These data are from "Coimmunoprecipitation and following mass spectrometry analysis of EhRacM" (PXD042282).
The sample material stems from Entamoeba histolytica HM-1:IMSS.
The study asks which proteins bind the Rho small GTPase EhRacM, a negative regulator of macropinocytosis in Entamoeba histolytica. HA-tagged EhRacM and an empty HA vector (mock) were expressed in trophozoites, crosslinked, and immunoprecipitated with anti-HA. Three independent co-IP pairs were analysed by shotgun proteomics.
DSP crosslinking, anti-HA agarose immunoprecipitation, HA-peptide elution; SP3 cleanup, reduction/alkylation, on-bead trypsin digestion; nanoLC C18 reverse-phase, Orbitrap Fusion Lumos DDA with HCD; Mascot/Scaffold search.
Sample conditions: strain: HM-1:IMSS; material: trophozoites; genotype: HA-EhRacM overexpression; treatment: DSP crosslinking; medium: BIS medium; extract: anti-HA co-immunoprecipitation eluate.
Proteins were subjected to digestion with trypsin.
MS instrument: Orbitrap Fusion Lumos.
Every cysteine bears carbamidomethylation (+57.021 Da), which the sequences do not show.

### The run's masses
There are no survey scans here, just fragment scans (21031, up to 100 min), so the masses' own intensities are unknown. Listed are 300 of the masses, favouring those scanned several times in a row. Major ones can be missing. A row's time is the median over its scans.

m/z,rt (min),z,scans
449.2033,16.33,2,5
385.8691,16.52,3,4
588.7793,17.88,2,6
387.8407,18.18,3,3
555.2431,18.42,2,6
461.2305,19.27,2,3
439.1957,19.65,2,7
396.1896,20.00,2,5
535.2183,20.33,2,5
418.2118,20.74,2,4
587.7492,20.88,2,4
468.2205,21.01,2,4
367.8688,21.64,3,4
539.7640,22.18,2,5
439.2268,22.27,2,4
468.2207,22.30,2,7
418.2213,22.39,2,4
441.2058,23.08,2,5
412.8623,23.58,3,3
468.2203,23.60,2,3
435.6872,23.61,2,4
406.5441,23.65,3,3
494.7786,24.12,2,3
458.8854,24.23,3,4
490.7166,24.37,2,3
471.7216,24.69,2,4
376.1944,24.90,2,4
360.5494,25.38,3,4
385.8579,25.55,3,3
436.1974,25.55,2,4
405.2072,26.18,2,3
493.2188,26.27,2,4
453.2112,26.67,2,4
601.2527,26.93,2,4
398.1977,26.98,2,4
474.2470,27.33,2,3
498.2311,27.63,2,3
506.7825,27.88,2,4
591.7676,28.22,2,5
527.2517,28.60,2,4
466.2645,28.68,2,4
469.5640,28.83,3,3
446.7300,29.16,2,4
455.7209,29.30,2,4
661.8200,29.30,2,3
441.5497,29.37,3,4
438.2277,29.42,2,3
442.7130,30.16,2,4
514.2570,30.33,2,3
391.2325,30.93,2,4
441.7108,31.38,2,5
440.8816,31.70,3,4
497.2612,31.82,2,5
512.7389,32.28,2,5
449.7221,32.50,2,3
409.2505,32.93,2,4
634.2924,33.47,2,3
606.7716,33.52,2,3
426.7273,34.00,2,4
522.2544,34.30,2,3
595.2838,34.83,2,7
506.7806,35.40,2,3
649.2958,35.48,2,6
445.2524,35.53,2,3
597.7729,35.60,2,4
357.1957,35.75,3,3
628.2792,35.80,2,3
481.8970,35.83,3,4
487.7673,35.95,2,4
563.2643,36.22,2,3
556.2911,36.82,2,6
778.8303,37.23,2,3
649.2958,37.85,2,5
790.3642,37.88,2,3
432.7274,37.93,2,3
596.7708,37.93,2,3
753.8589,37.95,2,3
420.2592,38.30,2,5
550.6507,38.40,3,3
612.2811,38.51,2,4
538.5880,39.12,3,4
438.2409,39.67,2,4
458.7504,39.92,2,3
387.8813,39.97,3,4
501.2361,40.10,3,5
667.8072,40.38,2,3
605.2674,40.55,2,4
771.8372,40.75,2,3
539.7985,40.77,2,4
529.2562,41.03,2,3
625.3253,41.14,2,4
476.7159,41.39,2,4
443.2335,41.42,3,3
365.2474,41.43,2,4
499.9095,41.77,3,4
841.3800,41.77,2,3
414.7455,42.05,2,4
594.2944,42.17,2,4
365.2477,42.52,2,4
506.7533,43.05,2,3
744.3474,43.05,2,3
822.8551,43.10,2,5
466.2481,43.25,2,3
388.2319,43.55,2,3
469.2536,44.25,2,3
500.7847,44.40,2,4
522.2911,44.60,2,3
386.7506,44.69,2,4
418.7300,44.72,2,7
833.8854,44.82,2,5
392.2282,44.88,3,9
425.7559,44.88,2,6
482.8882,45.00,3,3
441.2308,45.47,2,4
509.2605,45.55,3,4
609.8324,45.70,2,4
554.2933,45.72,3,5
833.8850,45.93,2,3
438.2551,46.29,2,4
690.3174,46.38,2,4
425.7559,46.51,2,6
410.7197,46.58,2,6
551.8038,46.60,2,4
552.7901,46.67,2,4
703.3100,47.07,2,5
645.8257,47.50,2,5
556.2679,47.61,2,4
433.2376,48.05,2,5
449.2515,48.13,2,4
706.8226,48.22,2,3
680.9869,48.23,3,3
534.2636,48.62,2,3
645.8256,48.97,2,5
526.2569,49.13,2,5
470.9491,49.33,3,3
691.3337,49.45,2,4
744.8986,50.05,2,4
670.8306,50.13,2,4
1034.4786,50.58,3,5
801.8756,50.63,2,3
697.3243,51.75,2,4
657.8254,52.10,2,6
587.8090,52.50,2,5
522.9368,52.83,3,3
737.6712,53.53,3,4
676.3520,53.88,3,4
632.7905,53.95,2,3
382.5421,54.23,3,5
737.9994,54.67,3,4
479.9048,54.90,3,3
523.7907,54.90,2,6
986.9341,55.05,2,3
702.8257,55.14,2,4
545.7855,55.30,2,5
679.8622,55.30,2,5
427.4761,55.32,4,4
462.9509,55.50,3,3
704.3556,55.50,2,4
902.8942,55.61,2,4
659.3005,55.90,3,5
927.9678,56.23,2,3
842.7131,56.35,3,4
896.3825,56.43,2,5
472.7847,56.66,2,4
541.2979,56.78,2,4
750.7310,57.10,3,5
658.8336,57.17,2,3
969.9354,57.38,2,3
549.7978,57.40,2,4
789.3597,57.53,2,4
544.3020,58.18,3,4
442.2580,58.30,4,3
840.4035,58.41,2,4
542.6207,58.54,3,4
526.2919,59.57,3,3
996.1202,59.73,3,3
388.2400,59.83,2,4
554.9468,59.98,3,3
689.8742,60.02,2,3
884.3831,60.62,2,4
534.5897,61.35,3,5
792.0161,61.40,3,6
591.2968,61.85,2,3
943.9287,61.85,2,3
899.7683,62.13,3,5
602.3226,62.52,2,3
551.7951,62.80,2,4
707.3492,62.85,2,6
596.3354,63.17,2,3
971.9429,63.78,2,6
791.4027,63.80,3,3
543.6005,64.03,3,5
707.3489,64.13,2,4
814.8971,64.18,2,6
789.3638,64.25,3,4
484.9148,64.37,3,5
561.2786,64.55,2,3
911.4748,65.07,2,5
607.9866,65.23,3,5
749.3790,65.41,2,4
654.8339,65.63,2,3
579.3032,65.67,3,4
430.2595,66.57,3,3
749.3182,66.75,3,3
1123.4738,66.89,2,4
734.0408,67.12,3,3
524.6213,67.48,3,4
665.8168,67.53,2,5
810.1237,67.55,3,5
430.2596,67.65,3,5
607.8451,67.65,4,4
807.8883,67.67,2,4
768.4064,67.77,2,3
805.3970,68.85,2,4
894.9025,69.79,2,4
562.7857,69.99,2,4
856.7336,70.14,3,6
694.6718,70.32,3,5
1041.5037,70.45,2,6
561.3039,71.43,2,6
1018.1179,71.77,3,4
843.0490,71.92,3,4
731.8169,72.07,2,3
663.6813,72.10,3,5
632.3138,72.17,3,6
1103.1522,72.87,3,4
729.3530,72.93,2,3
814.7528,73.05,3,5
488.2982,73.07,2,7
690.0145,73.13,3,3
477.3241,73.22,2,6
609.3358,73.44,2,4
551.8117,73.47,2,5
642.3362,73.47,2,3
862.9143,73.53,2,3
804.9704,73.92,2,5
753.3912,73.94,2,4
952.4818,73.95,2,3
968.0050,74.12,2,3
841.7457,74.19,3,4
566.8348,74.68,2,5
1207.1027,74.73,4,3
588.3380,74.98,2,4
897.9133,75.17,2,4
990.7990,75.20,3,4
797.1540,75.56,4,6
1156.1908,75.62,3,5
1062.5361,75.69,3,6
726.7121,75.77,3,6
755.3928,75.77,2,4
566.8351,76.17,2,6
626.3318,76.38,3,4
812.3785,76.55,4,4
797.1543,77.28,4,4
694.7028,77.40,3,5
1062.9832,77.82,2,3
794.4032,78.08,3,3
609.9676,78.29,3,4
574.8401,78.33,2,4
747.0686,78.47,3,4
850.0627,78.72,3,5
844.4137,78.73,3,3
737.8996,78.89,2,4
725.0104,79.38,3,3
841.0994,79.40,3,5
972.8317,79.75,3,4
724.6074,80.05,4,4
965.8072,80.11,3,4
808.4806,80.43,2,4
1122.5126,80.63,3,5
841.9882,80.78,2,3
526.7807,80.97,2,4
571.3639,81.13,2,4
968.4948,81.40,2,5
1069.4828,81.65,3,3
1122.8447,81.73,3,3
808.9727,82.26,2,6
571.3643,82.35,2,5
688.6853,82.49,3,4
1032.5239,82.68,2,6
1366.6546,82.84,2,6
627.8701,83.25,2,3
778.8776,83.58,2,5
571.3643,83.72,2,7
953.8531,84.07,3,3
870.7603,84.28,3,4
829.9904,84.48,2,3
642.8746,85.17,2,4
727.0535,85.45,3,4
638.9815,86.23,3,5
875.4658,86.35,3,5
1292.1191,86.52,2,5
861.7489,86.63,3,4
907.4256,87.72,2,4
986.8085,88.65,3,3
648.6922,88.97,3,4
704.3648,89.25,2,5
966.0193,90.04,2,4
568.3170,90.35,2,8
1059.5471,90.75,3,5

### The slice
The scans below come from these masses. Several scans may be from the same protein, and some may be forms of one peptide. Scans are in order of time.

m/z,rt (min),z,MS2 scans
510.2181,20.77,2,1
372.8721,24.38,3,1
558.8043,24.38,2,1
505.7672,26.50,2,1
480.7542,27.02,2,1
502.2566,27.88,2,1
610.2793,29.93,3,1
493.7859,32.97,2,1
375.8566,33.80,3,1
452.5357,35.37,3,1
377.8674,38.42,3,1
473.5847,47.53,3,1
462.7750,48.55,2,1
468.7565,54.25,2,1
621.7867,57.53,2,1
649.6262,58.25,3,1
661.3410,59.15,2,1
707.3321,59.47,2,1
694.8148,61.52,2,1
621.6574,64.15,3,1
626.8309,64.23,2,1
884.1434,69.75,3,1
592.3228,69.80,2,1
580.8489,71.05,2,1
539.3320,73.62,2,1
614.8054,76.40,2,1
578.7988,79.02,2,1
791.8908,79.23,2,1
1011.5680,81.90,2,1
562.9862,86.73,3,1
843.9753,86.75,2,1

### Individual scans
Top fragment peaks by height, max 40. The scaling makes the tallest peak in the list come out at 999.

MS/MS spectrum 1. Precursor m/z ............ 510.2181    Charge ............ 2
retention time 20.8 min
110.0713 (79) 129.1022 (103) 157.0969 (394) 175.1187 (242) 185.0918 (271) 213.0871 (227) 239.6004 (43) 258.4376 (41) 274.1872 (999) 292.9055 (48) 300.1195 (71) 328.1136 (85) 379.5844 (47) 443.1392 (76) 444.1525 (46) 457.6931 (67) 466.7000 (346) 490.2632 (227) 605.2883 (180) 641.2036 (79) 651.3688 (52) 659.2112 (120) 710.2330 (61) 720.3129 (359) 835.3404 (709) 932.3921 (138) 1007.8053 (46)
Peak labels: 175.1187 [y1]; 274.1872 [y2]; 490.2632 [y4]; 605.2883 [y5]; 720.3129 [y6]; 835.3404 [y7]; 932.3921 [y8]; 466.7000 [y8^2]; 185.0918 [b2]; 300.1195 [b3]; 457.6931 [y8-H2O^2]; 157.0969 [a2]; 213.0871 [int(PD)]; 328.1136 [int(PDD)]; 443.1392 [int(PDDD)]; 659.2112 [int(PDDDTD)]
Candidate sequences:
* SPDDDTDVR, very strong, 99%
Protein: non-specific serine/threonine protein kinase (EHI_137120, B1N3W3)

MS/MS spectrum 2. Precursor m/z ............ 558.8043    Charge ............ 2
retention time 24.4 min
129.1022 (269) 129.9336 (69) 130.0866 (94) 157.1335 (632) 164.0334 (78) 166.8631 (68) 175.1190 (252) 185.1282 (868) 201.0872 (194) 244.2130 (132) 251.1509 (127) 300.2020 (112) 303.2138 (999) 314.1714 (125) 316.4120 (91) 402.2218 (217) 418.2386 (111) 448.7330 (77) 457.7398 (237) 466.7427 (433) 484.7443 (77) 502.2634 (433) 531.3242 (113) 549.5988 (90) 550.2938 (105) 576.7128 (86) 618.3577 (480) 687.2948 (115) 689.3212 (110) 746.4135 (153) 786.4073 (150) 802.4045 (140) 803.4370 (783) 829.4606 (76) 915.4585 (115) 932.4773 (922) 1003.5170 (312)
Peak labels: 175.1190 [y1]; 303.2138 [y2]; 418.2386 [y3]; 531.3242 [y4]; 618.3577 [y5]; 746.4135 [y6]; 803.4370 [y7]; 402.2218 [y7^2]; 932.4773 [y8]; 466.7427 [y8^2]; 1003.5170 [y9]; 502.2634 [y9^2]; 185.1282 [b2]; 314.1714 [b3]; 786.4073 [y7-NH3]; 915.4585 [y8-NH3]; 457.7398 [y8-H2O^2]; 157.1335 [a2]; 550.2938 [parent-NH3^2]; 201.0872 [int(AE)]
Candidate sequences:
* LAEGQSLDKR, very strong, 99%
Protein: GOLD domain-containing protein (EHI_138080, C4LZG8)

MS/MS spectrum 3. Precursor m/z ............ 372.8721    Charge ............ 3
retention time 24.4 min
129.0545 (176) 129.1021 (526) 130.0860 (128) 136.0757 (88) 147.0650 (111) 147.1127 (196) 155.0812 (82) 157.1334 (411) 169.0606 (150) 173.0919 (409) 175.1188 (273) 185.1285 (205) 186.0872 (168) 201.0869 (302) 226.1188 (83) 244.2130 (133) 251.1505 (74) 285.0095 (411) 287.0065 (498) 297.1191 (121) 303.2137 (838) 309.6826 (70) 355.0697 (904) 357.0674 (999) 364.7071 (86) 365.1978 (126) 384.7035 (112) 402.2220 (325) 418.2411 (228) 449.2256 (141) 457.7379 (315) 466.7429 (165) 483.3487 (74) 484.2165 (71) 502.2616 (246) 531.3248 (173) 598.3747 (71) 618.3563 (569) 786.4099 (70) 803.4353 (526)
The same neutral mass as scan 2, in a different charge state and at about the same time. The peaks in common include scan 2's y2, y3, y4, y5, y7, y7^2, y8^2 and y9^2.
Peak labels: 175.1188 [y1]; 303.2137 [y2]; 418.2411 [y3]; 531.3248 [y4]; 618.3563 [y5]; 309.6826 [y5^2]; 803.4353 [y7]; 402.2220 [y7^2]; 466.7429 [y8^2]; 502.2616 [y9^2]; 185.1285 [b2]; 364.7071 [y6-H2O^2]; 365.1978 [y6-NH3^2]; 786.4099 [y7-NH3]; 457.7379 [y8-H2O^2]; 157.1334 [a2]; 173.0919 [int(AE-CO)]; 186.0872 [int(GQ)]; 201.0869 [int(AE)]
Candidate sequences:
* LAEGQSLDKR, very strong, 99%
Protein: GOLD domain-containing protein (EHI_138080, C4LZG8)

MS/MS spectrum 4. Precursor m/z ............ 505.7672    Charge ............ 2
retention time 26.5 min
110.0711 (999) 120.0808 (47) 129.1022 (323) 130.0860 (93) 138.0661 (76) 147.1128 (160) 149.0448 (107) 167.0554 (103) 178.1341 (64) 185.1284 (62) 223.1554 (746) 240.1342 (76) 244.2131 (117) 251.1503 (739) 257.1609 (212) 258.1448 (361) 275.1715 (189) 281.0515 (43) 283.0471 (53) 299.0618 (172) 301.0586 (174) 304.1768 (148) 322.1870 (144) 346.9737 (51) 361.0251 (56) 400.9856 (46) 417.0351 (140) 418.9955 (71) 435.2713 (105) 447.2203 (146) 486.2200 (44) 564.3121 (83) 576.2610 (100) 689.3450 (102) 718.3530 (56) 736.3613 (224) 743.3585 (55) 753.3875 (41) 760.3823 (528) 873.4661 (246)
Peak labels: 147.1128 [y1]; 275.1715 [y2]; 447.2203 [y4]; 576.2610 [y5]; 689.3450 [y6]; 760.3823 [y7]; 873.4661 [y8]; 251.1503 [b2]; 322.1870 [b3]; 435.2713 [b4]; 564.3121 [b5]; 736.3613 [b7]; 129.1022 [y1-H2O]; 130.0860 [y1-NH3]; 257.1609 [y2-H2O]; 258.1448 [y2-NH3]; 743.3585 [y7-NH3]; 304.1768 [b3-H2O]; 718.3530 [b7-H2O]; 223.1554 [a2]; 185.1284 [int(LA)]; 110.0711 [immonium H]
Candidate sequences:
* HLALEGDQK, very strong, 99%
Protein: Nucleoplasmin-like domain-containing protein (EHI_112830, C4M9M2)

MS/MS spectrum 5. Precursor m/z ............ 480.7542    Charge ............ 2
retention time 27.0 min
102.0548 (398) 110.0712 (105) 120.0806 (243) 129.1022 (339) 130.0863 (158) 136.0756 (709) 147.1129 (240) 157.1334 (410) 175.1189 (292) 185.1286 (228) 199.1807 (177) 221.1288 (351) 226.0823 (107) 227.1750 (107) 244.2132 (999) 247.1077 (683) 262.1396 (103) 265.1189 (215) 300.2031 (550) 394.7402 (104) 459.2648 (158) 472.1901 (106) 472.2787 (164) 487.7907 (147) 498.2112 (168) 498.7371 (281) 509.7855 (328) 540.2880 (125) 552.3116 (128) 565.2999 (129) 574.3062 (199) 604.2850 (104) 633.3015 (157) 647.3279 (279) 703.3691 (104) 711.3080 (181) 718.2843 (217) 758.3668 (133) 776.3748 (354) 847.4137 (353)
Compared with scan 2, this peptide measures about 156.10 Da lighter. The peaks in common include scan 2's b2. Shifted by that mass: that scan's y2 to 147.1129 (y1 here), y3 to 262.1396 (y2 here), y7 to 647.3279 (y6 here), y8 to 776.3748 (y7 here), y9 to 847.4137 (y8 here).
Peak labels: 147.1129 [y1]; 262.1396 [y2]; 647.3279 [y6]; 776.3748 [y7]; 847.4137 [y8]; 185.1286 [b2]; 129.1022 [y1-H2O]; 130.0863 [y1-NH3]; 758.3668 [y7-H2O]; 157.1334 [a2]; 102.0548 [immonium E]
Candidate sequences:
* LAEGQSLDK, very strong, 99%
Protein: GOLD domain-containing protein (EHI_138080, C4LZG8)

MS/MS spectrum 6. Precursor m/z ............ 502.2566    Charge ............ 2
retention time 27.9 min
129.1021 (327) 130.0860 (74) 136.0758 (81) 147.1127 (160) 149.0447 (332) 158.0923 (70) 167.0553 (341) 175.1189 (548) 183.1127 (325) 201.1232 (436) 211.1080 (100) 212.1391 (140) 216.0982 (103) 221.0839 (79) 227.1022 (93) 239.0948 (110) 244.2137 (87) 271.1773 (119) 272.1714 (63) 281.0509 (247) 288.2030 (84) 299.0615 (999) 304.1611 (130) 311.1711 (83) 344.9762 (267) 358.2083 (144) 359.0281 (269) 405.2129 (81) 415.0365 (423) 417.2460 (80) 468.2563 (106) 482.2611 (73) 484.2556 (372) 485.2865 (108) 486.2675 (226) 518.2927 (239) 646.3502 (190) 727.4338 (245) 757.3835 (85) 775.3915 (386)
Peak labels: 175.1189 [y1]; 304.1611 [y2]; 417.2460 [y3]; 518.2927 [y4]; 646.3502 [y5]; 775.3915 [y6]; 158.0923 [y1-NH3]; 757.3835 [y6-H2O]; 211.1080 [b2-H2O]; 201.1232 [a2]
Candidate sequences:
* EVEQTIER, very strong, 99%
Protein: Uncharacterized protein (EHI_001980, C4M5L2)

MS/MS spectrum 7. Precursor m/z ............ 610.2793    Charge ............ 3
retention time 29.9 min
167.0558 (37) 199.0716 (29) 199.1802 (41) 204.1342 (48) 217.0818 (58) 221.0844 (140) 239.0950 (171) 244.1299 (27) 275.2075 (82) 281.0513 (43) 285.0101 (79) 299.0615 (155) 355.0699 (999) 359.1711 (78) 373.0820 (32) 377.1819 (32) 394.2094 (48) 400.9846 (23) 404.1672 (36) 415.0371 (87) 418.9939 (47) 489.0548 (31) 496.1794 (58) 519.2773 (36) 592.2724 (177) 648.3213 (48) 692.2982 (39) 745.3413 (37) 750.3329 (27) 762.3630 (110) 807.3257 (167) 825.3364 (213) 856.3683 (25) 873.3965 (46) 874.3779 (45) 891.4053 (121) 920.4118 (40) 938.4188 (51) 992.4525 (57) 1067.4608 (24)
Peak labels: 275.2075 [y2]; 519.2773 [y4]; 648.3213 [y5]; 762.3630 [y6]; 891.4053 [y7]; 750.3329 [y12^2]; 217.0818 [b2]; 825.3364 [b7]; 938.4188 [b8]; 1067.4608 [b9]; 745.3413 [y6-NH3]; 873.3965 [y7-H2O]; 874.3779 [y7-NH3]; 199.0716 [b2-H2O]; 692.2982 [b6-H2O]; 807.3257 [b7-H2O]; 404.1672 [b7-H2O^2]; 920.4118 [b8-H2O]; 496.1794 [int(HEND)]
Candidate sequences:
* ESIHENDIENEEDKK, very strong, 99%
Protein: Surface antigen ariel1, putative (EHI_080200, B1N4C2)

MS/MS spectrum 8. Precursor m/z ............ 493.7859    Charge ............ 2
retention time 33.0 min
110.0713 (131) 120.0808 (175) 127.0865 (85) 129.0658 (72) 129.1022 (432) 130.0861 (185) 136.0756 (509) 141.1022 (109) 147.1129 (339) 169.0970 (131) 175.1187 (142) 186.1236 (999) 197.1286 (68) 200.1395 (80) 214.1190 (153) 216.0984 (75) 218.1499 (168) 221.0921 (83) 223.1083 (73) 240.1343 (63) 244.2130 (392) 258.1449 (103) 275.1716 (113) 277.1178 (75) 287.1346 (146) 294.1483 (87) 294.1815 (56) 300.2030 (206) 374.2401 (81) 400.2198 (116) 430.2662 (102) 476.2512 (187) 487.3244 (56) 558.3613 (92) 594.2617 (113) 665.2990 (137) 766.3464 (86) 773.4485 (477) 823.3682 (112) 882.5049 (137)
Peak labels: 147.1129 [y1]; 275.1716 [y2]; 374.2401 [y3]; 487.3244 [y4]; 558.3613 [y5]; 773.4485 [y7]; 214.1190 [b2]; 129.1022 [y1-H2O]; 130.0861 [y1-NH3]; 258.1449 [y2-NH3]; 186.1236 [a2]; 287.1346 [int(SQA)]; 400.2198 [int(SQAL)]
Candidate sequences:
* NVSQALVQK, very strong, 99%
Protein: Diacylglycerol kinase (EHI_153440, C4LSD5)

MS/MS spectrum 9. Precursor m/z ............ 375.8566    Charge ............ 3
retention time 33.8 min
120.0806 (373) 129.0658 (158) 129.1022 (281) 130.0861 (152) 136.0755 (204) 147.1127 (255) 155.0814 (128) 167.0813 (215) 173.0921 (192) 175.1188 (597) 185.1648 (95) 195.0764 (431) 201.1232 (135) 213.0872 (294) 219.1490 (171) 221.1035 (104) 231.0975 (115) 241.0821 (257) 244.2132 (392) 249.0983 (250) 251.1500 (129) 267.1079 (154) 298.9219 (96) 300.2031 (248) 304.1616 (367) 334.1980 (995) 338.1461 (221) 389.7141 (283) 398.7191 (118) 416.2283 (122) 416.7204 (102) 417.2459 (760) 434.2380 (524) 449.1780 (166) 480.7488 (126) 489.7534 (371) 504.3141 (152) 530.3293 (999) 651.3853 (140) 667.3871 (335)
Peak labels: 175.1188 [y1]; 304.1616 [y2]; 417.2459 [y3]; 530.3293 [y4]; 667.3871 [y5]; 334.1980 [y5^2]; 398.7191 [y6^2]; 434.2380 [y7^2]; 389.7141 [y6-H2O^2]; 489.7534 [y8-H2O^2]; 241.0821 [b2-H2O]; 231.0975 [a2]; 249.0983 [int(EH-H2O)]; 251.1500 [int(HL)]; 267.1079 [int(EH)]; 338.1461 [int(AEH)]
Candidate sequences:
* EEAEHLIER, very strong, 99%
Protein: non-specific serine/threonine protein kinase (EHI_137120, B1N3W3)

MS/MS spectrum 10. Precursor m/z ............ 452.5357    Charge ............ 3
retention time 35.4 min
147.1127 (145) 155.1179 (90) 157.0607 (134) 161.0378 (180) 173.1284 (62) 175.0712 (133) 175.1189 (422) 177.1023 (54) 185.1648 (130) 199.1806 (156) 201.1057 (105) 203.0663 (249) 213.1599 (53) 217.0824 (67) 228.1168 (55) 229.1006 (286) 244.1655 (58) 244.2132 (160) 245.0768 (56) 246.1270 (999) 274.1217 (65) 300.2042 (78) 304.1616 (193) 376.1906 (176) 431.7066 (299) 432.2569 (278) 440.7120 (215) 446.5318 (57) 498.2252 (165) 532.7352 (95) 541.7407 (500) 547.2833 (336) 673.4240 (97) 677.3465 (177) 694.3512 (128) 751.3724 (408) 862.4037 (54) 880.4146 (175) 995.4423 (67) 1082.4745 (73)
Peak labels: 175.1189 [y1]; 304.1616 [y2]; 432.2569 [y3]; 547.2833 [y4]; 694.3512 [y5]; 751.3724 [y6]; 376.1906 [y6^2]; 880.4146 [y7]; 440.7120 [y7^2]; 995.4423 [y8]; 498.2252 [y8^2]; 1082.4745 [y9]; 541.7407 [y9^2]; 274.1217 [b2]; 862.4037 [y7-H2O]; 431.7066 [y7-H2O^2]; 532.7352 [y9-H2O^2]; 246.1270 [a2]; 446.5318 [parent-H2O^3]; 175.0712 [int(SD-CO)]; 203.0663 [int(SD)]; 217.0824 [int(DE-CO)]; 245.0768 [int(DE)]
Candidate sequences:
* CISDEGFDKER, very strong, 99%
Protein: GOLD domain-containing protein (EHI_138080, C4LZG8)

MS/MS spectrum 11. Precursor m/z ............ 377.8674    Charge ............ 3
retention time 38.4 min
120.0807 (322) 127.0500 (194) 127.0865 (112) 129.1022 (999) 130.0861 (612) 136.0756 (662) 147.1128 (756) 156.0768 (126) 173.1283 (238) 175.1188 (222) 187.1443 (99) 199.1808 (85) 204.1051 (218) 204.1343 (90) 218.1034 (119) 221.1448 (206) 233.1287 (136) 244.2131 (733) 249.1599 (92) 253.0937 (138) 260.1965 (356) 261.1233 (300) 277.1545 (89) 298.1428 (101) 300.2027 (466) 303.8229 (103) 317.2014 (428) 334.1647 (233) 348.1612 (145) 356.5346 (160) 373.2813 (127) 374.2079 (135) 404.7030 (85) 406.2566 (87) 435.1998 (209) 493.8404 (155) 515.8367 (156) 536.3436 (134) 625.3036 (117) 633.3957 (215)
Peak labels: 147.1128 [y1]; 260.1965 [y2]; 373.2813 [y3]; 187.1443 [y3^2]; 536.3436 [y4]; 633.3957 [y5]; 317.2014 [y5^2]; 129.1022 [y1-H2O]; 130.0861 [y1-NH3]; 435.1998 [b4-CH4SO]; 356.5346 [parent-CH4SO^3]; 374.2079 [int(PYI)]; 136.0756 [immonium Y]
Candidate sequences:
* M(ox)VDHPYIIK, very strong, 99%
Protein: non-specific serine/threonine protein kinase (EHI_137120, B1N3W3)

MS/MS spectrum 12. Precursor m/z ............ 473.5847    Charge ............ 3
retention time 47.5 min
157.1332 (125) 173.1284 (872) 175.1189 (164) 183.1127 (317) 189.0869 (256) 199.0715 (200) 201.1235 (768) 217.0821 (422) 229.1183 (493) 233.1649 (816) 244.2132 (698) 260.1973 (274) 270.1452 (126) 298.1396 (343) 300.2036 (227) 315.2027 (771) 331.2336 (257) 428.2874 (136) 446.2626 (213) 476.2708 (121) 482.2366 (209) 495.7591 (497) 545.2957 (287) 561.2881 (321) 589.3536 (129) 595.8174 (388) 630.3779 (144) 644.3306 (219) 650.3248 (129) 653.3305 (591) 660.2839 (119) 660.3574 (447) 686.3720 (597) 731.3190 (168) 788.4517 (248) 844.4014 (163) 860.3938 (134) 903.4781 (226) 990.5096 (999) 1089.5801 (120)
Peak labels: 260.1973 [y2]; 331.2336 [y3]; 446.2626 [y4]; 561.2881 [y5]; 660.3574 [y6]; 788.4517 [y7]; 903.4781 [y8]; 990.5096 [y9]; 495.7591 [y9^2]; 1089.5801 [y10]; 545.2957 [y10^2]; 595.8174 [y11^2]; 653.3305 [y12^2]; 229.1183 [b2]; 644.3306 [y12-H2O^2]; 201.1235 [a2]; 189.0869 [int(DT-CO)]; 199.0715 [int(DT-H2O)]; 217.0821 [int(DT)]
Candidate sequences:
* IDTVSDKVDDALK, very strong, 99%
Protein: GOLD domain-containing protein (EHI_138080, C4LZG8)

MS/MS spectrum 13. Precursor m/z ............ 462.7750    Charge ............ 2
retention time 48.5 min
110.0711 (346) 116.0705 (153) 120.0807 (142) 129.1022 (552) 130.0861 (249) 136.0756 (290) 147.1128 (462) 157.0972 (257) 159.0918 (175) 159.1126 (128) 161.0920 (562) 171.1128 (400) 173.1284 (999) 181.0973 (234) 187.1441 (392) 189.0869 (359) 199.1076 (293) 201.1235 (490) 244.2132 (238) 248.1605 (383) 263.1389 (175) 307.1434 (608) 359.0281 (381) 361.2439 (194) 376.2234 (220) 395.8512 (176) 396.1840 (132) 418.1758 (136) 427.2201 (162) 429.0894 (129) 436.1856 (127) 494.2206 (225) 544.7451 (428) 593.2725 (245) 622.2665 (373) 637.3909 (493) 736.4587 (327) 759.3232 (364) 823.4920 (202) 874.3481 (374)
Peak labels: 147.1128 [y1]; 248.1605 [y2]; 361.2439 [y3]; 637.3909 [y5]; 736.4587 [y6]; 823.4920 [y7]; 189.0869 [b2]; 129.1022 [y1-H2O]; 130.0861 [y1-NH3]; 161.0920 [a2]; 376.2234 [int(VYL)]; 136.0756 [immonium Y]
Candidate sequences:
* TSVYLITK, very strong, 99%
Protein: Nucleoplasmin-like domain-containing protein (EHI_112830, C4M9M2)
Looks chimeric with: ISPTLDHWECK [z=3] - 201.1235 [b2]; 307.1434 [y2]; 436.1856 [y3]; 622.2665 [y4]; 759.3232 [y5]; 874.3481 [y6]

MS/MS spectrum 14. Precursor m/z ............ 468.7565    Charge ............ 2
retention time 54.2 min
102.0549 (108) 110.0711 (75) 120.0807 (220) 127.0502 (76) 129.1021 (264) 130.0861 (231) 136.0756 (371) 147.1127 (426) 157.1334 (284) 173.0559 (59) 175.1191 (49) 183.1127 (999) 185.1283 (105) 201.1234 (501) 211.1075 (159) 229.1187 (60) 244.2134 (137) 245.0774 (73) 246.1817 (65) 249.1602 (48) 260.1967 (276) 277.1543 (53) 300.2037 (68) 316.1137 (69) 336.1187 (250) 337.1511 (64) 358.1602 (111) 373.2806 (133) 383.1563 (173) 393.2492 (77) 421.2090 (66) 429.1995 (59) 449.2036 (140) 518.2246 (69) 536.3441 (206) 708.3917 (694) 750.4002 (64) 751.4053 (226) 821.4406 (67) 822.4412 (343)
Peak labels: 147.1127 [y1]; 260.1967 [y2]; 373.2806 [y3]; 536.3441 [y4]; 708.3917 [y6]; 229.1187 [b2]; 129.1021 [y1-H2O]; 130.0861 [y1-NH3]; 211.1075 [b2-H2O]; 383.1563 [b4-H2O]; 102.0549 [a1]; 201.1234 [a2]; 173.0559 [int(GD)]; 249.1602 [int(YL-CO)]; 277.1543 [int(YL)]; 336.1187 [int(GDY)]; 449.2036 [int(GDYL)]; 136.0756 [immonium Y]
Candidate sequences:
* EVGDYLLK, very strong, 99%
Protein: non-specific serine/threonine protein kinase (EHI_137120, B1N3W3)
Looks chimeric with: IADEIFVK [z=2] - 185.1283 [b2]; 246.1817 [y2]; 393.2492 [y3]; 429.1995 [b4]; 750.4002 [y6]; 821.4406 [y7]

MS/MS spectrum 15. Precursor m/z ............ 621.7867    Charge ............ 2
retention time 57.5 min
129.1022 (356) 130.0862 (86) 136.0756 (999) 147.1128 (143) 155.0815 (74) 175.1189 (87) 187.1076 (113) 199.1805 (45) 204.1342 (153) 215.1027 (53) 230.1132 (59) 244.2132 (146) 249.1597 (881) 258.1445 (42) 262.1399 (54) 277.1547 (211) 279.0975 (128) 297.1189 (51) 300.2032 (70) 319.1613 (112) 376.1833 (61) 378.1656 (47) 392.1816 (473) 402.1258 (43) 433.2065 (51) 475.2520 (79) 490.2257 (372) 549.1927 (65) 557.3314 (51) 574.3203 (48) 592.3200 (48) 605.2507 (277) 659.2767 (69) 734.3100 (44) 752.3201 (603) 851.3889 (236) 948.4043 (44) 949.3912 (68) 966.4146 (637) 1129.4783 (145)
Peak labels: 147.1128 [y1]; 204.1342 [y2]; 319.1613 [y3]; 433.2065 [y4]; 490.2257 [y5]; 605.2507 [y6]; 752.3201 [y7]; 851.3889 [y8]; 966.4146 [y9]; 1129.4783 [y10]; 277.1547 [b2]; 392.1816 [b3]; 129.1022 [y1-H2O]; 130.0862 [y1-NH3]; 187.1076 [y2-NH3]; 734.3100 [y7-H2O]; 948.4043 [y9-H2O]; 949.3912 [y9-NH3]; 249.1597 [a2]; 215.1027 [int(DV)]; 279.0975 [int(YD)]; 378.1656 [int(YDV)]; 402.1258 [int(DGND)]; 136.0756 [immonium Y]
Candidate sequences:
* LYDVFDGNDGK, very strong, 99%
Protein: non-specific serine/threonine protein kinase (EHI_137120, B1N3W3)

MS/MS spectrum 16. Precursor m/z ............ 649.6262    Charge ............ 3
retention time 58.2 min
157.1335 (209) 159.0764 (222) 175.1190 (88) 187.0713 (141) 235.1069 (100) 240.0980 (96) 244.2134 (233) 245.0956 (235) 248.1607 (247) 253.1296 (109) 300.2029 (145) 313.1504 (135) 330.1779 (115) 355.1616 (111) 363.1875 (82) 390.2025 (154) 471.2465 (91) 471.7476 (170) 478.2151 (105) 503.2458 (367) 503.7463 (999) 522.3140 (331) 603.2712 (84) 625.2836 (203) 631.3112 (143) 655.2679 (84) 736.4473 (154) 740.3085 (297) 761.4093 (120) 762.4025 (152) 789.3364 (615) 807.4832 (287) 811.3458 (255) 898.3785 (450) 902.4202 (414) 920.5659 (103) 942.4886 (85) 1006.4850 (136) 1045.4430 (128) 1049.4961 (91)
Peak labels: 248.1607 [y2]; 363.1875 [y3]; 478.2151 [y4]; 625.2836 [y5]; 740.3085 [y6]; 811.3458 [y7]; 898.3785 [y8]; 1045.4430 [y9]; 187.0713 [b2]; 789.3364 [b7]; 902.4202 [b8]; 1049.4961 [b9]; 159.0764 [a2]; 235.1069 [int(FS)]; 390.2025 [int(EIF)]
Candidate sequences:
* GETDRTEIFSADFDDTK, very strong, 99%
Protein: GOLD domain-containing protein (EHI_138080, C4LZG8)
Looks chimeric with: QQAEDTPEQIATIPHLR [z=3] - 175.1190 [y1]; 522.3140 [y4]; 736.4473 [y6]; 807.4832 [y7]; 920.5659 [y8]

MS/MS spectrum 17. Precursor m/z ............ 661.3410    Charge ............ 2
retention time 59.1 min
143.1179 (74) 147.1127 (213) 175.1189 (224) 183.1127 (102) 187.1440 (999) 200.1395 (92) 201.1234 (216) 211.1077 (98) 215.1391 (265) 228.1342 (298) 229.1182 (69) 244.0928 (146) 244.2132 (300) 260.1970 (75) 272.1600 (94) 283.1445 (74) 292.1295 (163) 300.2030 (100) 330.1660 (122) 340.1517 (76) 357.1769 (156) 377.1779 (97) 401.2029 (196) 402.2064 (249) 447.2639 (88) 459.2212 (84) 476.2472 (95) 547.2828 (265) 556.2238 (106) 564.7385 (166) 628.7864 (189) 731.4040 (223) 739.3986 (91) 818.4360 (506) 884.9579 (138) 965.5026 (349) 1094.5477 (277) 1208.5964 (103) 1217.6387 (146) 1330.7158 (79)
Peak labels: 175.1189 [y1]; 377.1779 [y3]; 476.2472 [y4]; 547.2828 [y5]; 731.4040 [y7]; 818.4360 [y8]; 965.5026 [y9]; 1094.5477 [y10]; 1208.5964 [y11]; 228.1342 [b2]; 357.1769 [b3]; 459.2212 [y4-NH3]; 211.1077 [b2-NH3]; 340.1517 [b3-NH3]; 200.1395 [a2]; 244.0928 [int(NE)]; 272.1600 [int(SAI)]
Candidate sequences:
* LNEFSAIAVSDR, very strong, 99%
Protein: Uncharacterized protein (EHI_001980, C4M5L2)

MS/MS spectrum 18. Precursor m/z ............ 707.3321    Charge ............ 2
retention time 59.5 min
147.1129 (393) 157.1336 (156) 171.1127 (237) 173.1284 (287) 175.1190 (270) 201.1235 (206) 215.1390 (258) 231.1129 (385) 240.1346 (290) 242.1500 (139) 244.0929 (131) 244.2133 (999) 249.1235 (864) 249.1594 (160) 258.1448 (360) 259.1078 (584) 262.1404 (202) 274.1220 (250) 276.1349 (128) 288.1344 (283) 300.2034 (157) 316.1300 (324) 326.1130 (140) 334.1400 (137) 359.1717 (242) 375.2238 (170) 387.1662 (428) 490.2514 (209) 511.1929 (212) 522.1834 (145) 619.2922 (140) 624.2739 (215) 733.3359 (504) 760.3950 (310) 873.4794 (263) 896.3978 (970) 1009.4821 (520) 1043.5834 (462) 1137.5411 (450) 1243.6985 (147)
Peak labels: 147.1129 [y1]; 262.1404 [y2]; 375.2238 [y3]; 490.2514 [y4]; 619.2922 [y5]; 733.3359 [y6]; 896.3978 [y7]; 1009.4821 [y8]; 1137.5411 [y10]; 334.1400 [b3]; 259.1078 [b2-H2O]; 316.1300 [b3-H2O]; 387.1662 [b4-H2O]; 249.1235 [a2]; 242.1500 [int(GAL)]; 244.0929 [int(NE)]; 276.1349 [int(FGA)]; 522.1834 [int(YNED)]
Candidate sequences:
* EFGALYNEDLDK, very strong, 99%
Protein: GOLD domain-containing protein (EHI_138080, C4LZG8)

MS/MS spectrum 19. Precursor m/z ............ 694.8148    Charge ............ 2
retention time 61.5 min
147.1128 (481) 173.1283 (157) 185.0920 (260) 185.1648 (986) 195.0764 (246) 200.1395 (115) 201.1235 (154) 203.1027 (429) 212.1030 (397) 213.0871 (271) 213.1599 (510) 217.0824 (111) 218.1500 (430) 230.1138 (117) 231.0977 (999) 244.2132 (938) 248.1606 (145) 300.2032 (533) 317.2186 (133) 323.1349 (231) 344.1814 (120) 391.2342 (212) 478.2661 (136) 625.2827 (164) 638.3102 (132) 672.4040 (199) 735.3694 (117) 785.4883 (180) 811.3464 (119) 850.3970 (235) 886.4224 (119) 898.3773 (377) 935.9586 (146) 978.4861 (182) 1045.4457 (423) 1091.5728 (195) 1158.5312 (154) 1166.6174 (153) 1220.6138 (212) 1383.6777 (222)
Against scan 16, the neutral mass is about 558.24 Da lighter. Recurring here: that scan's y2, y5, y7, y8 and y9. Moved by the same mass: scan 16's b7 to 231.0977 (b2 here), b8 to 344.1814 (b3 here).
Peak labels: 147.1128 [y1]; 248.1606 [y2]; 625.2827 [y5]; 811.3464 [y7]; 898.3773 [y8]; 1045.4457 [y9]; 1158.5312 [y10]; 231.0977 [b2]; 344.1814 [b3]; 213.0871 [b2-H2O]; 203.1027 [a2]
Candidate sequences:
* TEIFSADFDDTK, very strong, 99%
Protein: GOLD domain-containing protein (EHI_138080, C4LZG8)

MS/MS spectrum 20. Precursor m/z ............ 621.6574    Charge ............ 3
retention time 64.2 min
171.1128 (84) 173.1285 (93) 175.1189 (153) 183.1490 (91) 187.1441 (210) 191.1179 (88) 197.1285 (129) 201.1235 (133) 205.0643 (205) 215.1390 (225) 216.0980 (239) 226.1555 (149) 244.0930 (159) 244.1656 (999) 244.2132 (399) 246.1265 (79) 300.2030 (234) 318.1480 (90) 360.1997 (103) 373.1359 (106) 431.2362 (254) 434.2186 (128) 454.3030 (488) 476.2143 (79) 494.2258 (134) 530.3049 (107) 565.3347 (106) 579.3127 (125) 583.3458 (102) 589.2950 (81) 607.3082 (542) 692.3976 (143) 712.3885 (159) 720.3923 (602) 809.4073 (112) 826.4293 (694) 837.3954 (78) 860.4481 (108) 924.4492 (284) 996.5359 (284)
Peak labels: 244.1656 [y2]; 454.3030 [y4]; 583.3458 [y5]; 712.3885 [y6]; 826.4293 [y7]; 996.5359 [y9]; 494.2258 [b4]; 607.3082 [b5]; 720.3923 [b6]; 434.2186 [b7^2]; 924.4492 [b8]; 226.1555 [y2-H2O]; 565.3347 [y5-H2O]; 809.4073 [y7-NH3]; 476.2143 [b4-H2O]; 589.2950 [b5-H2O]; 860.4481 [b8-CH4SO]; 579.3127 [a5]; 692.3976 [a6]; 171.1128 [int(GL)]; 205.0643 [int(M(ox)G)]; 216.0980 [int(NE-CO)]; 244.0930 [int(NE)]; 318.1480 [int(IM(ox)G)]; 373.1359 [int(NEE)]
Candidate sequences:
* KYSDLIM(ox)GLNEEPLPK, very strong, 99%
Protein: Uncharacterized protein (EHI_001980, C4M5L2)

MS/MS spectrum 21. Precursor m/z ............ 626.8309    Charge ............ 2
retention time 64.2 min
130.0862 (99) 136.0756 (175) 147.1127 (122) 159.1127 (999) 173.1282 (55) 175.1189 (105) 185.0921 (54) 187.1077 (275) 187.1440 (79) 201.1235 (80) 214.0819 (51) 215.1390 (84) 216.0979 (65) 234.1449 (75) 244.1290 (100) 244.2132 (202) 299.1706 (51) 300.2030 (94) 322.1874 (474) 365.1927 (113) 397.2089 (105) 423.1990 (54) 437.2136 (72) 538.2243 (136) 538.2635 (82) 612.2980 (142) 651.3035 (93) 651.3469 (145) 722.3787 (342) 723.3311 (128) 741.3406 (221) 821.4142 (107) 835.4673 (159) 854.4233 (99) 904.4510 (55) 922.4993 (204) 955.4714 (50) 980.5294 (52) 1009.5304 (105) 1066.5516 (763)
Peak labels: 175.1189 [y1]; 322.1874 [y2]; 437.2136 [y3]; 538.2635 [y4]; 651.3469 [y5]; 722.3787 [y6]; 835.4673 [y7]; 922.4993 [y8]; 1009.5304 [y9]; 1066.5516 [y10]; 187.1077 [b2]; 244.1290 [b3]; 159.1127 [a2]; 173.1282 [int(SL-CO)]; 187.1440 [int(LT-CO)]; 201.1235 [int(SL)]; 215.1390 [int(LT)]
Candidate sequences:
* SVGSSLALTDFR, very strong, 99%
Protein: Diacylglycerol kinase (EHI_153440, C4LSD5)
Looks chimeric with: DAVHDIAVTTLESQYSK [z=3] - 147.1127 [y1]; 234.1449 [y2]; 397.2089 [y3]; 423.1990 [b4]; 538.2243 [b5]; 612.2980 [y5]; 741.3406 [y6]; 821.4142 [b8]; 854.4233 [y7]; 955.4714 [y8]

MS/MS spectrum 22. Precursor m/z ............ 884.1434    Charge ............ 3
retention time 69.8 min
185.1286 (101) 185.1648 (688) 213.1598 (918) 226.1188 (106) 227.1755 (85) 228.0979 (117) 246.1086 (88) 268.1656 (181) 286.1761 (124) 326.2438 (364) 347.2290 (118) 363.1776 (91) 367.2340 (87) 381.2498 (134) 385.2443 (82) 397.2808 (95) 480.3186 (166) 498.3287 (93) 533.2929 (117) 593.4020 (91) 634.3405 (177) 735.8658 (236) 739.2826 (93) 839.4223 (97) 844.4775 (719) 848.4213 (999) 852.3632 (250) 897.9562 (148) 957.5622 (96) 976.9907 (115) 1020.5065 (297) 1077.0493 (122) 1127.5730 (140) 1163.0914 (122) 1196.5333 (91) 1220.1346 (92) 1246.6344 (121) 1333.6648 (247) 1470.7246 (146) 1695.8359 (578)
Peak labels: 347.2290 [y3]; 533.2929 [y5]; 634.3405 [y6]; 844.4775 [y8]; 957.5622 [y9]; 1246.6344 [y11]; 1333.6648 [y12]; 1470.7246 [y13]; 735.8658 [y13^2]; 1695.8359 [y15]; 848.4213 [y15^2]; 897.9562 [y16^2]; 976.9907 [y18^2]; 1020.5065 [y19^2]; 1077.0493 [y20^2]; 1127.5730 [y21^2]; 1163.0914 [y22^2]; 213.1598 [b2]; 326.2438 [b3]; 397.2808 [b4]; 498.3287 [b5]; 839.4223 [y15-H2O^2]; 480.3186 [b5-H2O]; 593.4020 [b6-H2O]; 185.1648 [a2]; 185.1286 [int(LA)]; 226.1188 [int(PQ)]; 227.1755 [int(LL)]; 228.0979 [int(SSA-H2O)]; 246.1086 [int(SSA)]; 268.1656 [int(AVP)]; 286.1761 [int(LAT)]; 363.1776 [int(PQH)]; 739.2826 [int(PQHSCE)]
Candidate sequences:
* VLLATLSSAVPQHSCEIPITGETVK, very strong, 99%
Protein: Nucleoplasmin-like domain-containing protein (EHI_112830, C4M9M2)

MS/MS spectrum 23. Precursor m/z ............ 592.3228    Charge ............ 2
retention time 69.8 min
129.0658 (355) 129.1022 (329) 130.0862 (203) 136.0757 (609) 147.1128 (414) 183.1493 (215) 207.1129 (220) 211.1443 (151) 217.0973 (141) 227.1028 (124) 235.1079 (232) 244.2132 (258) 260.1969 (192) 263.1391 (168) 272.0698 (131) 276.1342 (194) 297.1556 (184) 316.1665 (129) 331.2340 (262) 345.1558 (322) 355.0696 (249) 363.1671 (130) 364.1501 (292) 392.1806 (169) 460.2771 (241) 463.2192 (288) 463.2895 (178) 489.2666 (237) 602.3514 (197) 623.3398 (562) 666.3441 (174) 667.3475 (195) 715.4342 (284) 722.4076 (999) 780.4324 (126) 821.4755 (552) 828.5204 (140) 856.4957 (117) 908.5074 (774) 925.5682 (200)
Peak labels: 147.1128 [y1]; 260.1969 [y2]; 331.2340 [y3]; 460.2771 [y4]; 623.3398 [y5]; 722.4076 [y6]; 821.4755 [y7]; 908.5074 [y8]; 129.0658 [b2]; 276.1342 [b3]; 363.1671 [b4]; 129.1022 [y1-H2O]; 130.0862 [y1-NH3]; 345.1558 [b4-H2O]; 207.1129 [int(FS-CO)]; 217.0973 [int(FS-H2O)]; 235.1079 [int(FS)]; 263.1391 [int(VY)]; 364.1501 [int(YEA)]; 392.1806 [int(VYE)]; 463.2192 [int(VYEA)]; 136.0757 [immonium Y]
Candidate sequences:
* GAFSVVYEAIK, very strong, 99%
Protein: non-specific serine/threonine protein kinase (EHI_137120, B1N3W3)

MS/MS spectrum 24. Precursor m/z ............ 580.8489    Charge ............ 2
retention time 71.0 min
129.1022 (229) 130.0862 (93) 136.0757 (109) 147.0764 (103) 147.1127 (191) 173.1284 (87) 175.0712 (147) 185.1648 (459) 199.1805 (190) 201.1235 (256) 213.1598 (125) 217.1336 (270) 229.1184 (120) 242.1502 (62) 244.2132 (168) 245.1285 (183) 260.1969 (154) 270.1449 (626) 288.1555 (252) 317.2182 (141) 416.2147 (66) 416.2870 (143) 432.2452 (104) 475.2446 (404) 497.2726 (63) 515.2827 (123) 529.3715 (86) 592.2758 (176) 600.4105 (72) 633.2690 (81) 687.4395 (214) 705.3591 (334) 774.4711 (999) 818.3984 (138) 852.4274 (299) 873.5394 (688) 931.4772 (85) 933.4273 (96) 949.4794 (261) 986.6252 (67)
Peak labels: 147.1127 [y1]; 260.1969 [y2]; 416.2870 [y4]; 529.3715 [y5]; 600.4105 [y6]; 687.4395 [y7]; 774.4711 [y8]; 873.5394 [y9]; 986.6252 [y10]; 175.0712 [b2]; 288.1555 [b3]; 129.1022 [y1-H2O]; 130.0862 [y1-NH3]; 270.1449 [b3-H2O]; 147.0764 [a2]; 173.1284 [int(SI-CO)]; 185.1648 [int(IV-CO)]; 201.1235 [int(SI)]; 213.1598 [int(IV)]; 242.1502 [int(ALG)]
Candidate sequences:
* SSIVSSALGVLK, very strong, 99%
Protein: Diacylglycerol kinase (EHI_153440, C4LSD5)

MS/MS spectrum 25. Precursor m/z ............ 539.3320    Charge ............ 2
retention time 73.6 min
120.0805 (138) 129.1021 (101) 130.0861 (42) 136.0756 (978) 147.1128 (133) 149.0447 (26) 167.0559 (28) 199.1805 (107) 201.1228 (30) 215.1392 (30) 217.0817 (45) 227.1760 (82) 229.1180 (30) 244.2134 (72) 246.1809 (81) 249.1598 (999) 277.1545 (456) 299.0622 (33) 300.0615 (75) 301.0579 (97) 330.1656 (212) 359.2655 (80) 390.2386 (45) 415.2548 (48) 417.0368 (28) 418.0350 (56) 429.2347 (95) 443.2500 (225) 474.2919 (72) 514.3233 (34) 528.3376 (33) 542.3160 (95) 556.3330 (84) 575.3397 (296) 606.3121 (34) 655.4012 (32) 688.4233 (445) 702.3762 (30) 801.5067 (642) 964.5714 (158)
Peak labels: 147.1128 [y1]; 246.1809 [y2]; 359.2655 [y3]; 474.2919 [y4]; 575.3397 [y5]; 688.4233 [y6]; 801.5067 [y7]; 964.5714 [y8]; 277.1545 [b2]; 390.2386 [b3]; 129.1021 [y1-H2O]; 130.0861 [y1-NH3]; 249.1598 [a2]; 199.1805 [int(II-CO)]; 201.1228 [int(DL-CO)]; 215.1392 [int(IT)]; 217.0817 [int(TD)]; 227.1760 [int(II)]; 229.1180 [int(DL)]; 330.1656 [int(ITD)]; 429.2347 [int(TDLV)]; 443.2500 [int(IITD)]; 136.0756 [immonium Y]
Candidate sequences:
* LYIITDLVK, very strong, 99%
Protein: non-specific serine/threonine protein kinase (EHI_137120, B1N3W3)

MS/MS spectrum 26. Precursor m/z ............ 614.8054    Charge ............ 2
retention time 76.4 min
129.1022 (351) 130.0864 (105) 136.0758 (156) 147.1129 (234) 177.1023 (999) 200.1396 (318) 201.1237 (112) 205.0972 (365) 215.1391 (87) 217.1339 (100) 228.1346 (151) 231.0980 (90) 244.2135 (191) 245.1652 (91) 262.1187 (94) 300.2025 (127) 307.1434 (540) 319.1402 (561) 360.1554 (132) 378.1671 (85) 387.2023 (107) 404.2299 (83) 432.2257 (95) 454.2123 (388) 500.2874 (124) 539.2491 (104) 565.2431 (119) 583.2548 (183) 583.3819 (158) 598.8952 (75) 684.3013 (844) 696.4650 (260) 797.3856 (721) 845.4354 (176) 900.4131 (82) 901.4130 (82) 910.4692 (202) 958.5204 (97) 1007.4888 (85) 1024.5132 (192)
Peak labels: 147.1129 [y1]; 307.1434 [y2]; 454.2123 [y3]; 583.2548 [y4]; 684.3013 [y5]; 797.3856 [y6]; 910.4692 [y7]; 1024.5132 [y8]; 205.0972 [b2]; 319.1402 [b3]; 432.2257 [b4]; 129.1022 [y1-H2O]; 130.0864 [y1-NH3]; 565.2431 [y4-H2O]; 1007.4888 [y8-NH3]; 177.1023 [a2]; 404.2299 [a4]; 200.1396 [int(NL-CO)]; 215.1391 [int(LT)]; 228.1346 [int(NL)]; 231.0980 [int(TE)]; 262.1187 [int(FN)]; 360.1554 [int(TEF-H2O)]; 378.1671 [int(TEF)]
Candidate sequences:
* GFNLLTEFCK, very strong, 99%
Protein: Uncharacterized protein (EHI_001980, C4M5L2)

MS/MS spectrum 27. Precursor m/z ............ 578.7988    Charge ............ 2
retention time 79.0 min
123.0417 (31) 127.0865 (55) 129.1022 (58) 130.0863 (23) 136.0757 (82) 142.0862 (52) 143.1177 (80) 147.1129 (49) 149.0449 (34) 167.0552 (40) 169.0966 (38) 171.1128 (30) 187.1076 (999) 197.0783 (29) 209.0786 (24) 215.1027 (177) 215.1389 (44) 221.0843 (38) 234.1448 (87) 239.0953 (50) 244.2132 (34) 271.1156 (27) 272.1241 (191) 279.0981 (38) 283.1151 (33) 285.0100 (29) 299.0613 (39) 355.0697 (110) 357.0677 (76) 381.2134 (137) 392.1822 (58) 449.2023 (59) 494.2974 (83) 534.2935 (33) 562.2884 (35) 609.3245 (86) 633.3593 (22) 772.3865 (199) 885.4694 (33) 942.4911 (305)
Peak labels: 147.1129 [y1]; 234.1448 [y2]; 381.2134 [y3]; 494.2974 [y4]; 609.3245 [y5]; 772.3865 [y6]; 885.4694 [y7]; 942.4911 [y8]; 215.1027 [b2]; 272.1241 [b3]; 129.1022 [y1-H2O]; 130.0863 [y1-NH3]; 187.1076 [a2]; 143.1177 [int(GL-CO)]; 171.1128 [int(GL)]; 279.0981 [int(YD)]; 392.1822 [int(LYD)]; 449.2023 [int(GLYD)]; 136.0757 [immonium Y]
Candidate sequences:
* DVGLYDLFSK, very strong, 99%
Protein: Surface antigen ariel1, putative (EHI_080200, B1N4C2)

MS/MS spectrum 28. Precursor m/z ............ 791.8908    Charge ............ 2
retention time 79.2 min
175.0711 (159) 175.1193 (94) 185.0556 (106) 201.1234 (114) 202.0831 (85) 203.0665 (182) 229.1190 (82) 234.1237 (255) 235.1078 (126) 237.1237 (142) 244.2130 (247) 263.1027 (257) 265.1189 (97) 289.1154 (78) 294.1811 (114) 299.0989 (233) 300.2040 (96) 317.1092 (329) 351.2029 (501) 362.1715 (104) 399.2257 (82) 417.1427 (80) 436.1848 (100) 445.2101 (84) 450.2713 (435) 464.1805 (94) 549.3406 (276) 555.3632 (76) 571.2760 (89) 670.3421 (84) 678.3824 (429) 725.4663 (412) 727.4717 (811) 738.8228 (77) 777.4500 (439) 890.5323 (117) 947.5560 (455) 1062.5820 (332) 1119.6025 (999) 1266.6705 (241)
Peak labels: 294.1811 [y2]; 351.2029 [y3]; 450.2713 [y4]; 549.3406 [y5]; 678.3824 [y6]; 777.4500 [y7]; 890.5323 [y8]; 947.5560 [y9]; 1062.5820 [y10]; 1119.6025 [y11]; 1266.6705 [y12]; 203.0665 [b2]; 317.1092 [b3]; 464.1805 [b4]; 185.0556 [b2-H2O]; 299.0989 [b3-H2O]; 175.0711 [a2]; 289.1154 [a3]; 436.1848 [a4]; 201.1234 [int(VE-CO)]; 202.0831 [int(SN)]; 229.1190 [int(VE)]; 399.2257 [int(GLVE)]
Candidate sequences:
* DSNFGDGLVEVVGFK, very strong, 99%
Protein: Diacylglycerol kinase (EHI_153440, C4LSD5)

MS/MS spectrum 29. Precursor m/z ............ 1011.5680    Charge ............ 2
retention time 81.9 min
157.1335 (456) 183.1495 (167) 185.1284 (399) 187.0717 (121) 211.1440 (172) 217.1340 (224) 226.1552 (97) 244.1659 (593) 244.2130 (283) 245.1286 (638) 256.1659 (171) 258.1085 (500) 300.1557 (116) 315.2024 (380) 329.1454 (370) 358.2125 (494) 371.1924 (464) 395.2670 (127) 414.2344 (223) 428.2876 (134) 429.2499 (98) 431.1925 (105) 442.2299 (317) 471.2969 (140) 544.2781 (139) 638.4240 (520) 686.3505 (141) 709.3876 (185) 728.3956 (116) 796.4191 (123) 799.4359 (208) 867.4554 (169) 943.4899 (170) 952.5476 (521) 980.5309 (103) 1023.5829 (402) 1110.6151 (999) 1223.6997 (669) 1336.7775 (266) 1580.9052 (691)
Peak labels: 244.1659 [y2]; 315.2024 [y3]; 428.2876 [y4]; 638.4240 [y6]; 952.5476 [y9]; 1023.5829 [y10]; 1110.6151 [y11]; 1223.6997 [y12]; 1336.7775 [y13]; 1580.9052 [y15]; 185.1284 [b2]; 256.1659 [b3]; 371.1924 [b4]; 442.2299 [b5]; 686.3505 [b7]; 799.4359 [b8]; 226.1552 [y2-H2O]; 157.1335 [a2]; 414.2344 [a5]; 183.1495 [int(PL-CO)]; 187.0717 [int(AD)]; 211.1440 [int(PL)]; 217.1340 [int(PF-CO)]; 245.1286 [int(PF)]; 258.1085 [int(EQ)]; 300.1557 [int(IAD)]; 358.2125 [int(PFI)]; 395.2670 [int(PLLA)]; 429.2499 [int(APFI)]; 431.1925 [int(DAPF)]; 471.2969 [int(PFIL)]
Candidate sequences:
* AIADAPFILSAGEQPLLAPK, very strong, 99%
Protein: Uncharacterized protein (EHI_165160, C4M1Z7)

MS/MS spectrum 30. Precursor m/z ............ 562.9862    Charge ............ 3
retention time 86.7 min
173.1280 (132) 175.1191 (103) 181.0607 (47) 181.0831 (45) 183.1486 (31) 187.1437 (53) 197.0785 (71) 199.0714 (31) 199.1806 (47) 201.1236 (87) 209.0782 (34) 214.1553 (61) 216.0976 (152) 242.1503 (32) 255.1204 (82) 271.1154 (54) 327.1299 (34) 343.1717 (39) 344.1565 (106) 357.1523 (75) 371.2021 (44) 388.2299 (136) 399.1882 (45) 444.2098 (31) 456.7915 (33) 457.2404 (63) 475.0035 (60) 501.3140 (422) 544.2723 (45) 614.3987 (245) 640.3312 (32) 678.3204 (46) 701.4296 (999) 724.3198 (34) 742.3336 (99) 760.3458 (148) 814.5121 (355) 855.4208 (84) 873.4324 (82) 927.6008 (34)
Peak labels: 175.1191 [y1]; 388.2299 [y3]; 501.3140 [y4]; 614.3987 [y5]; 701.4296 [y6]; 814.5121 [y7]; 927.6008 [y8]; 216.0976 [b2]; 344.1565 [b3]; 457.2404 [b4]; 544.2723 [b5]; 760.3458 [b7]; 873.4324 [b8]; 371.2021 [y3-NH3]; 199.0714 [b2-NH3]; 327.1299 [b3-NH3]; 742.3336 [b7-H2O]; 855.4208 [b8-H2O]; 173.1280 [int(LS-CO)]; 201.1236 [int(LS)]; 214.1553 [int(QL-CO)]; 242.1503 [int(QL)]; 444.2098 [int(QLSD)]
Candidate sequences:
* SQQLSDTLISLLNVR, very strong, 99%
Protein: Uncharacterized protein (EHI_001980, C4M5L2)

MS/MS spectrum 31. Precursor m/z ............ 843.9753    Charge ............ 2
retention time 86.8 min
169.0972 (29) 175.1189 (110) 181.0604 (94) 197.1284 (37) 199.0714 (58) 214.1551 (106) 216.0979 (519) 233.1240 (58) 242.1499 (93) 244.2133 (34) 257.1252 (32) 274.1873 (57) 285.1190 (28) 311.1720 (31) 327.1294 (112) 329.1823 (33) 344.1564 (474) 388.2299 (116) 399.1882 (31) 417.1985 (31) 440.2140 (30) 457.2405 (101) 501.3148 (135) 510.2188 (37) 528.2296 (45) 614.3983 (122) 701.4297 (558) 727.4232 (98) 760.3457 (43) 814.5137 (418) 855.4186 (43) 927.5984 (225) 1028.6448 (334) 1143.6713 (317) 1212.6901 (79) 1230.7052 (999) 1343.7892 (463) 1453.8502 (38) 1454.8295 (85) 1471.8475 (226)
Same neutral mass as scan 30, in a different charge state and at about the same time. Recurring here: scan 30's b7, y1, y3, y4, y5, y6, y7 and y8.
Peak labels: 175.1189 [y1]; 274.1873 [y2]; 388.2299 [y3]; 501.3148 [y4]; 614.3983 [y5]; 701.4297 [y6]; 814.5137 [y7]; 927.5984 [y8]; 1028.6448 [y9]; 1143.6713 [y10]; 1230.7052 [y11]; 1343.7892 [y12]; 1471.8475 [y13]; 216.0979 [b2]; 344.1564 [b3]; 457.2405 [b4]; 760.3457 [b7]; 1212.6901 [y11-H2O]; 1454.8295 [y13-NH3]; 727.4232 [y13-H2O^2]; 199.0714 [b2-NH3]; 327.1294 [b3-NH3]; 440.2140 [b4-NH3]; 855.4186 [b8-H2O]; 214.1551 [int(QL-CO)]; 242.1499 [int(QL)]; 257.1252 [int(QQ)]; 311.1720 [int(QLS-H2O)]; 329.1823 [int(QLS)]; 417.1985 [int(LSDT)]
Candidate sequences:
* SQQLSDTLISLLNVR, very strong, 99%
Protein: Uncharacterized protein (EHI_001980, C4M5L2)

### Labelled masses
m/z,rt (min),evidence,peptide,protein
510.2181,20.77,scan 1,SPDDDTDVR,non-specific serine/threonine protein kinase (B1N3W3)
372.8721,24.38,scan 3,LAEGQSLDKR,GOLD domain-containing protein (C4LZG8)
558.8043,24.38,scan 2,LAEGQSLDKR,GOLD domain-containing protein (C4LZG8)
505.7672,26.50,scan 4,HLALEGDQK,Nucleoplasmin-like domain-containing protein (C4M9M2)
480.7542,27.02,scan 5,LAEGQSLDK,GOLD domain-containing protein (C4LZG8)
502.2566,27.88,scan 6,EVEQTIER,Uncharacterized protein (C4M5L2)
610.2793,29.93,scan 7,ESIHENDIENEEDKK,"Surface antigen ariel1, putative (B1N4C2)"
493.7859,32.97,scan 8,NVSQALVQK,Diacylglycerol kinase (C4LSD5)
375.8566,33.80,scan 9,EEAEHLIER,non-specific serine/threonine protein kinase (B1N3W3)
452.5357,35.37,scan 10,CISDEGFDKER,GOLD domain-containing protein (C4LZG8)
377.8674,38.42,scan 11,M(ox)VDHPYIIK,non-specific serine/threonine protein kinase (B1N3W3)
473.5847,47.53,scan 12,IDTVSDKVDDALK,GOLD domain-containing protein (C4LZG8)
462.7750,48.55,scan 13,TSVYLITK,Nucleoplasmin-like domain-containing protein (C4M9M2)
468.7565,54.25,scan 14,EVGDYLLK,non-specific serine/threonine protein kinase (B1N3W3)
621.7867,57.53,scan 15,LYDVFDGNDGK,non-specific serine/threonine protein kinase (B1N3W3)
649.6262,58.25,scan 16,GETDRTEIFSADFDDTK,GOLD domain-containing protein (C4LZG8)
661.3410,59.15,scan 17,LNEFSAIAVSDR,Uncharacterized protein (C4M5L2)
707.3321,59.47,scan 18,EFGALYNEDLDK,GOLD domain-containing protein (C4LZG8)
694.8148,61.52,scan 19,TEIFSADFDDTK,GOLD domain-containing protein (C4LZG8)
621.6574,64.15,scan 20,KYSDLIM(ox)GLNEEPLPK,Uncharacterized protein (C4M5L2)
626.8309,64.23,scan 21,SVGSSLALTDFR,Diacylglycerol kinase (C4LSD5)
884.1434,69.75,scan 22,VLLATLSSAVPQHSCEIPITGETVK,Nucleoplasmin-like domain-containing protein (C4M9M2)
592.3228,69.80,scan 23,GAFSVVYEAIK,non-specific serine/threonine protein kinase (B1N3W3)
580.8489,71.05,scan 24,SSIVSSALGVLK,Diacylglycerol kinase (C4LSD5)
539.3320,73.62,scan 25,LYIITDLVK,non-specific serine/threonine protein kinase (B1N3W3)
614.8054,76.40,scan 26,GFNLLTEFCK,Uncharacterized protein (C4M5L2)
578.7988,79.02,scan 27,DVGLYDLFSK,"Surface antigen ariel1, putative (B1N4C2)"
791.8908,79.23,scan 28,DSNFGDGLVEVVGFK,Diacylglycerol kinase (C4LSD5)
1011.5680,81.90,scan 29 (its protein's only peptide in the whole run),AIADAPFILSAGEQPLLAPK,Uncharacterized protein (C4M1Z7) (rests on one peptide)
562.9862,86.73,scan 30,SQQLSDTLISLLNVR,Uncharacterized protein (C4M5L2)
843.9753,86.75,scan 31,SQQLSDTLISLLNVR,Uncharacterized protein (C4M5L2)

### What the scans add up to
- Scans 1, 9, 11, 14, 15, 23 and 25: 7 peptides of non-specific serine/threonine protein kinase (EHI_137120, B1N3W3). These scans cover residues 4-11, 17-27, 58-86, 138-146 and 361-369 of its 413 residues.
- Scans 2, 3, 5, 10, 12, 16, 18 and 19: 7 peptides of GOLD domain-containing protein (EHI_138080, C4LZG8). These scans cover residues 25-35, 42-51, 60-76, 80-91 and 129-141 of its 203 residues.
- Scans 4, 13 and 22: 3 peptides of Nucleoplasmin-like domain-containing protein (EHI_112830, C4M9M2). These scans cover residues 26-42 and 51-75 of its 202 residues.
- Scans 6, 17, 20, 26, 30 and 31: 5 peptides of Uncharacterized protein (EHI_001980, C4M5L2). These scans cover residues 9-18, 79-94, 149-156, 182-193 and 225-239 of its 283 residues.
- Scans 7 and 27: 2 peptides of Surface antigen ariel1, putative (EHI_080200, B1N4C2). These scans cover residues 26-35 and 37-51 of its 231 residues.
- Scans 8, 21, 24 and 28: 4 peptides of Diacylglycerol kinase (EHI_153440, C4LSD5). These scans cover residues 117-128, 183-194, 357-365 and 488-502 of its 567 residues.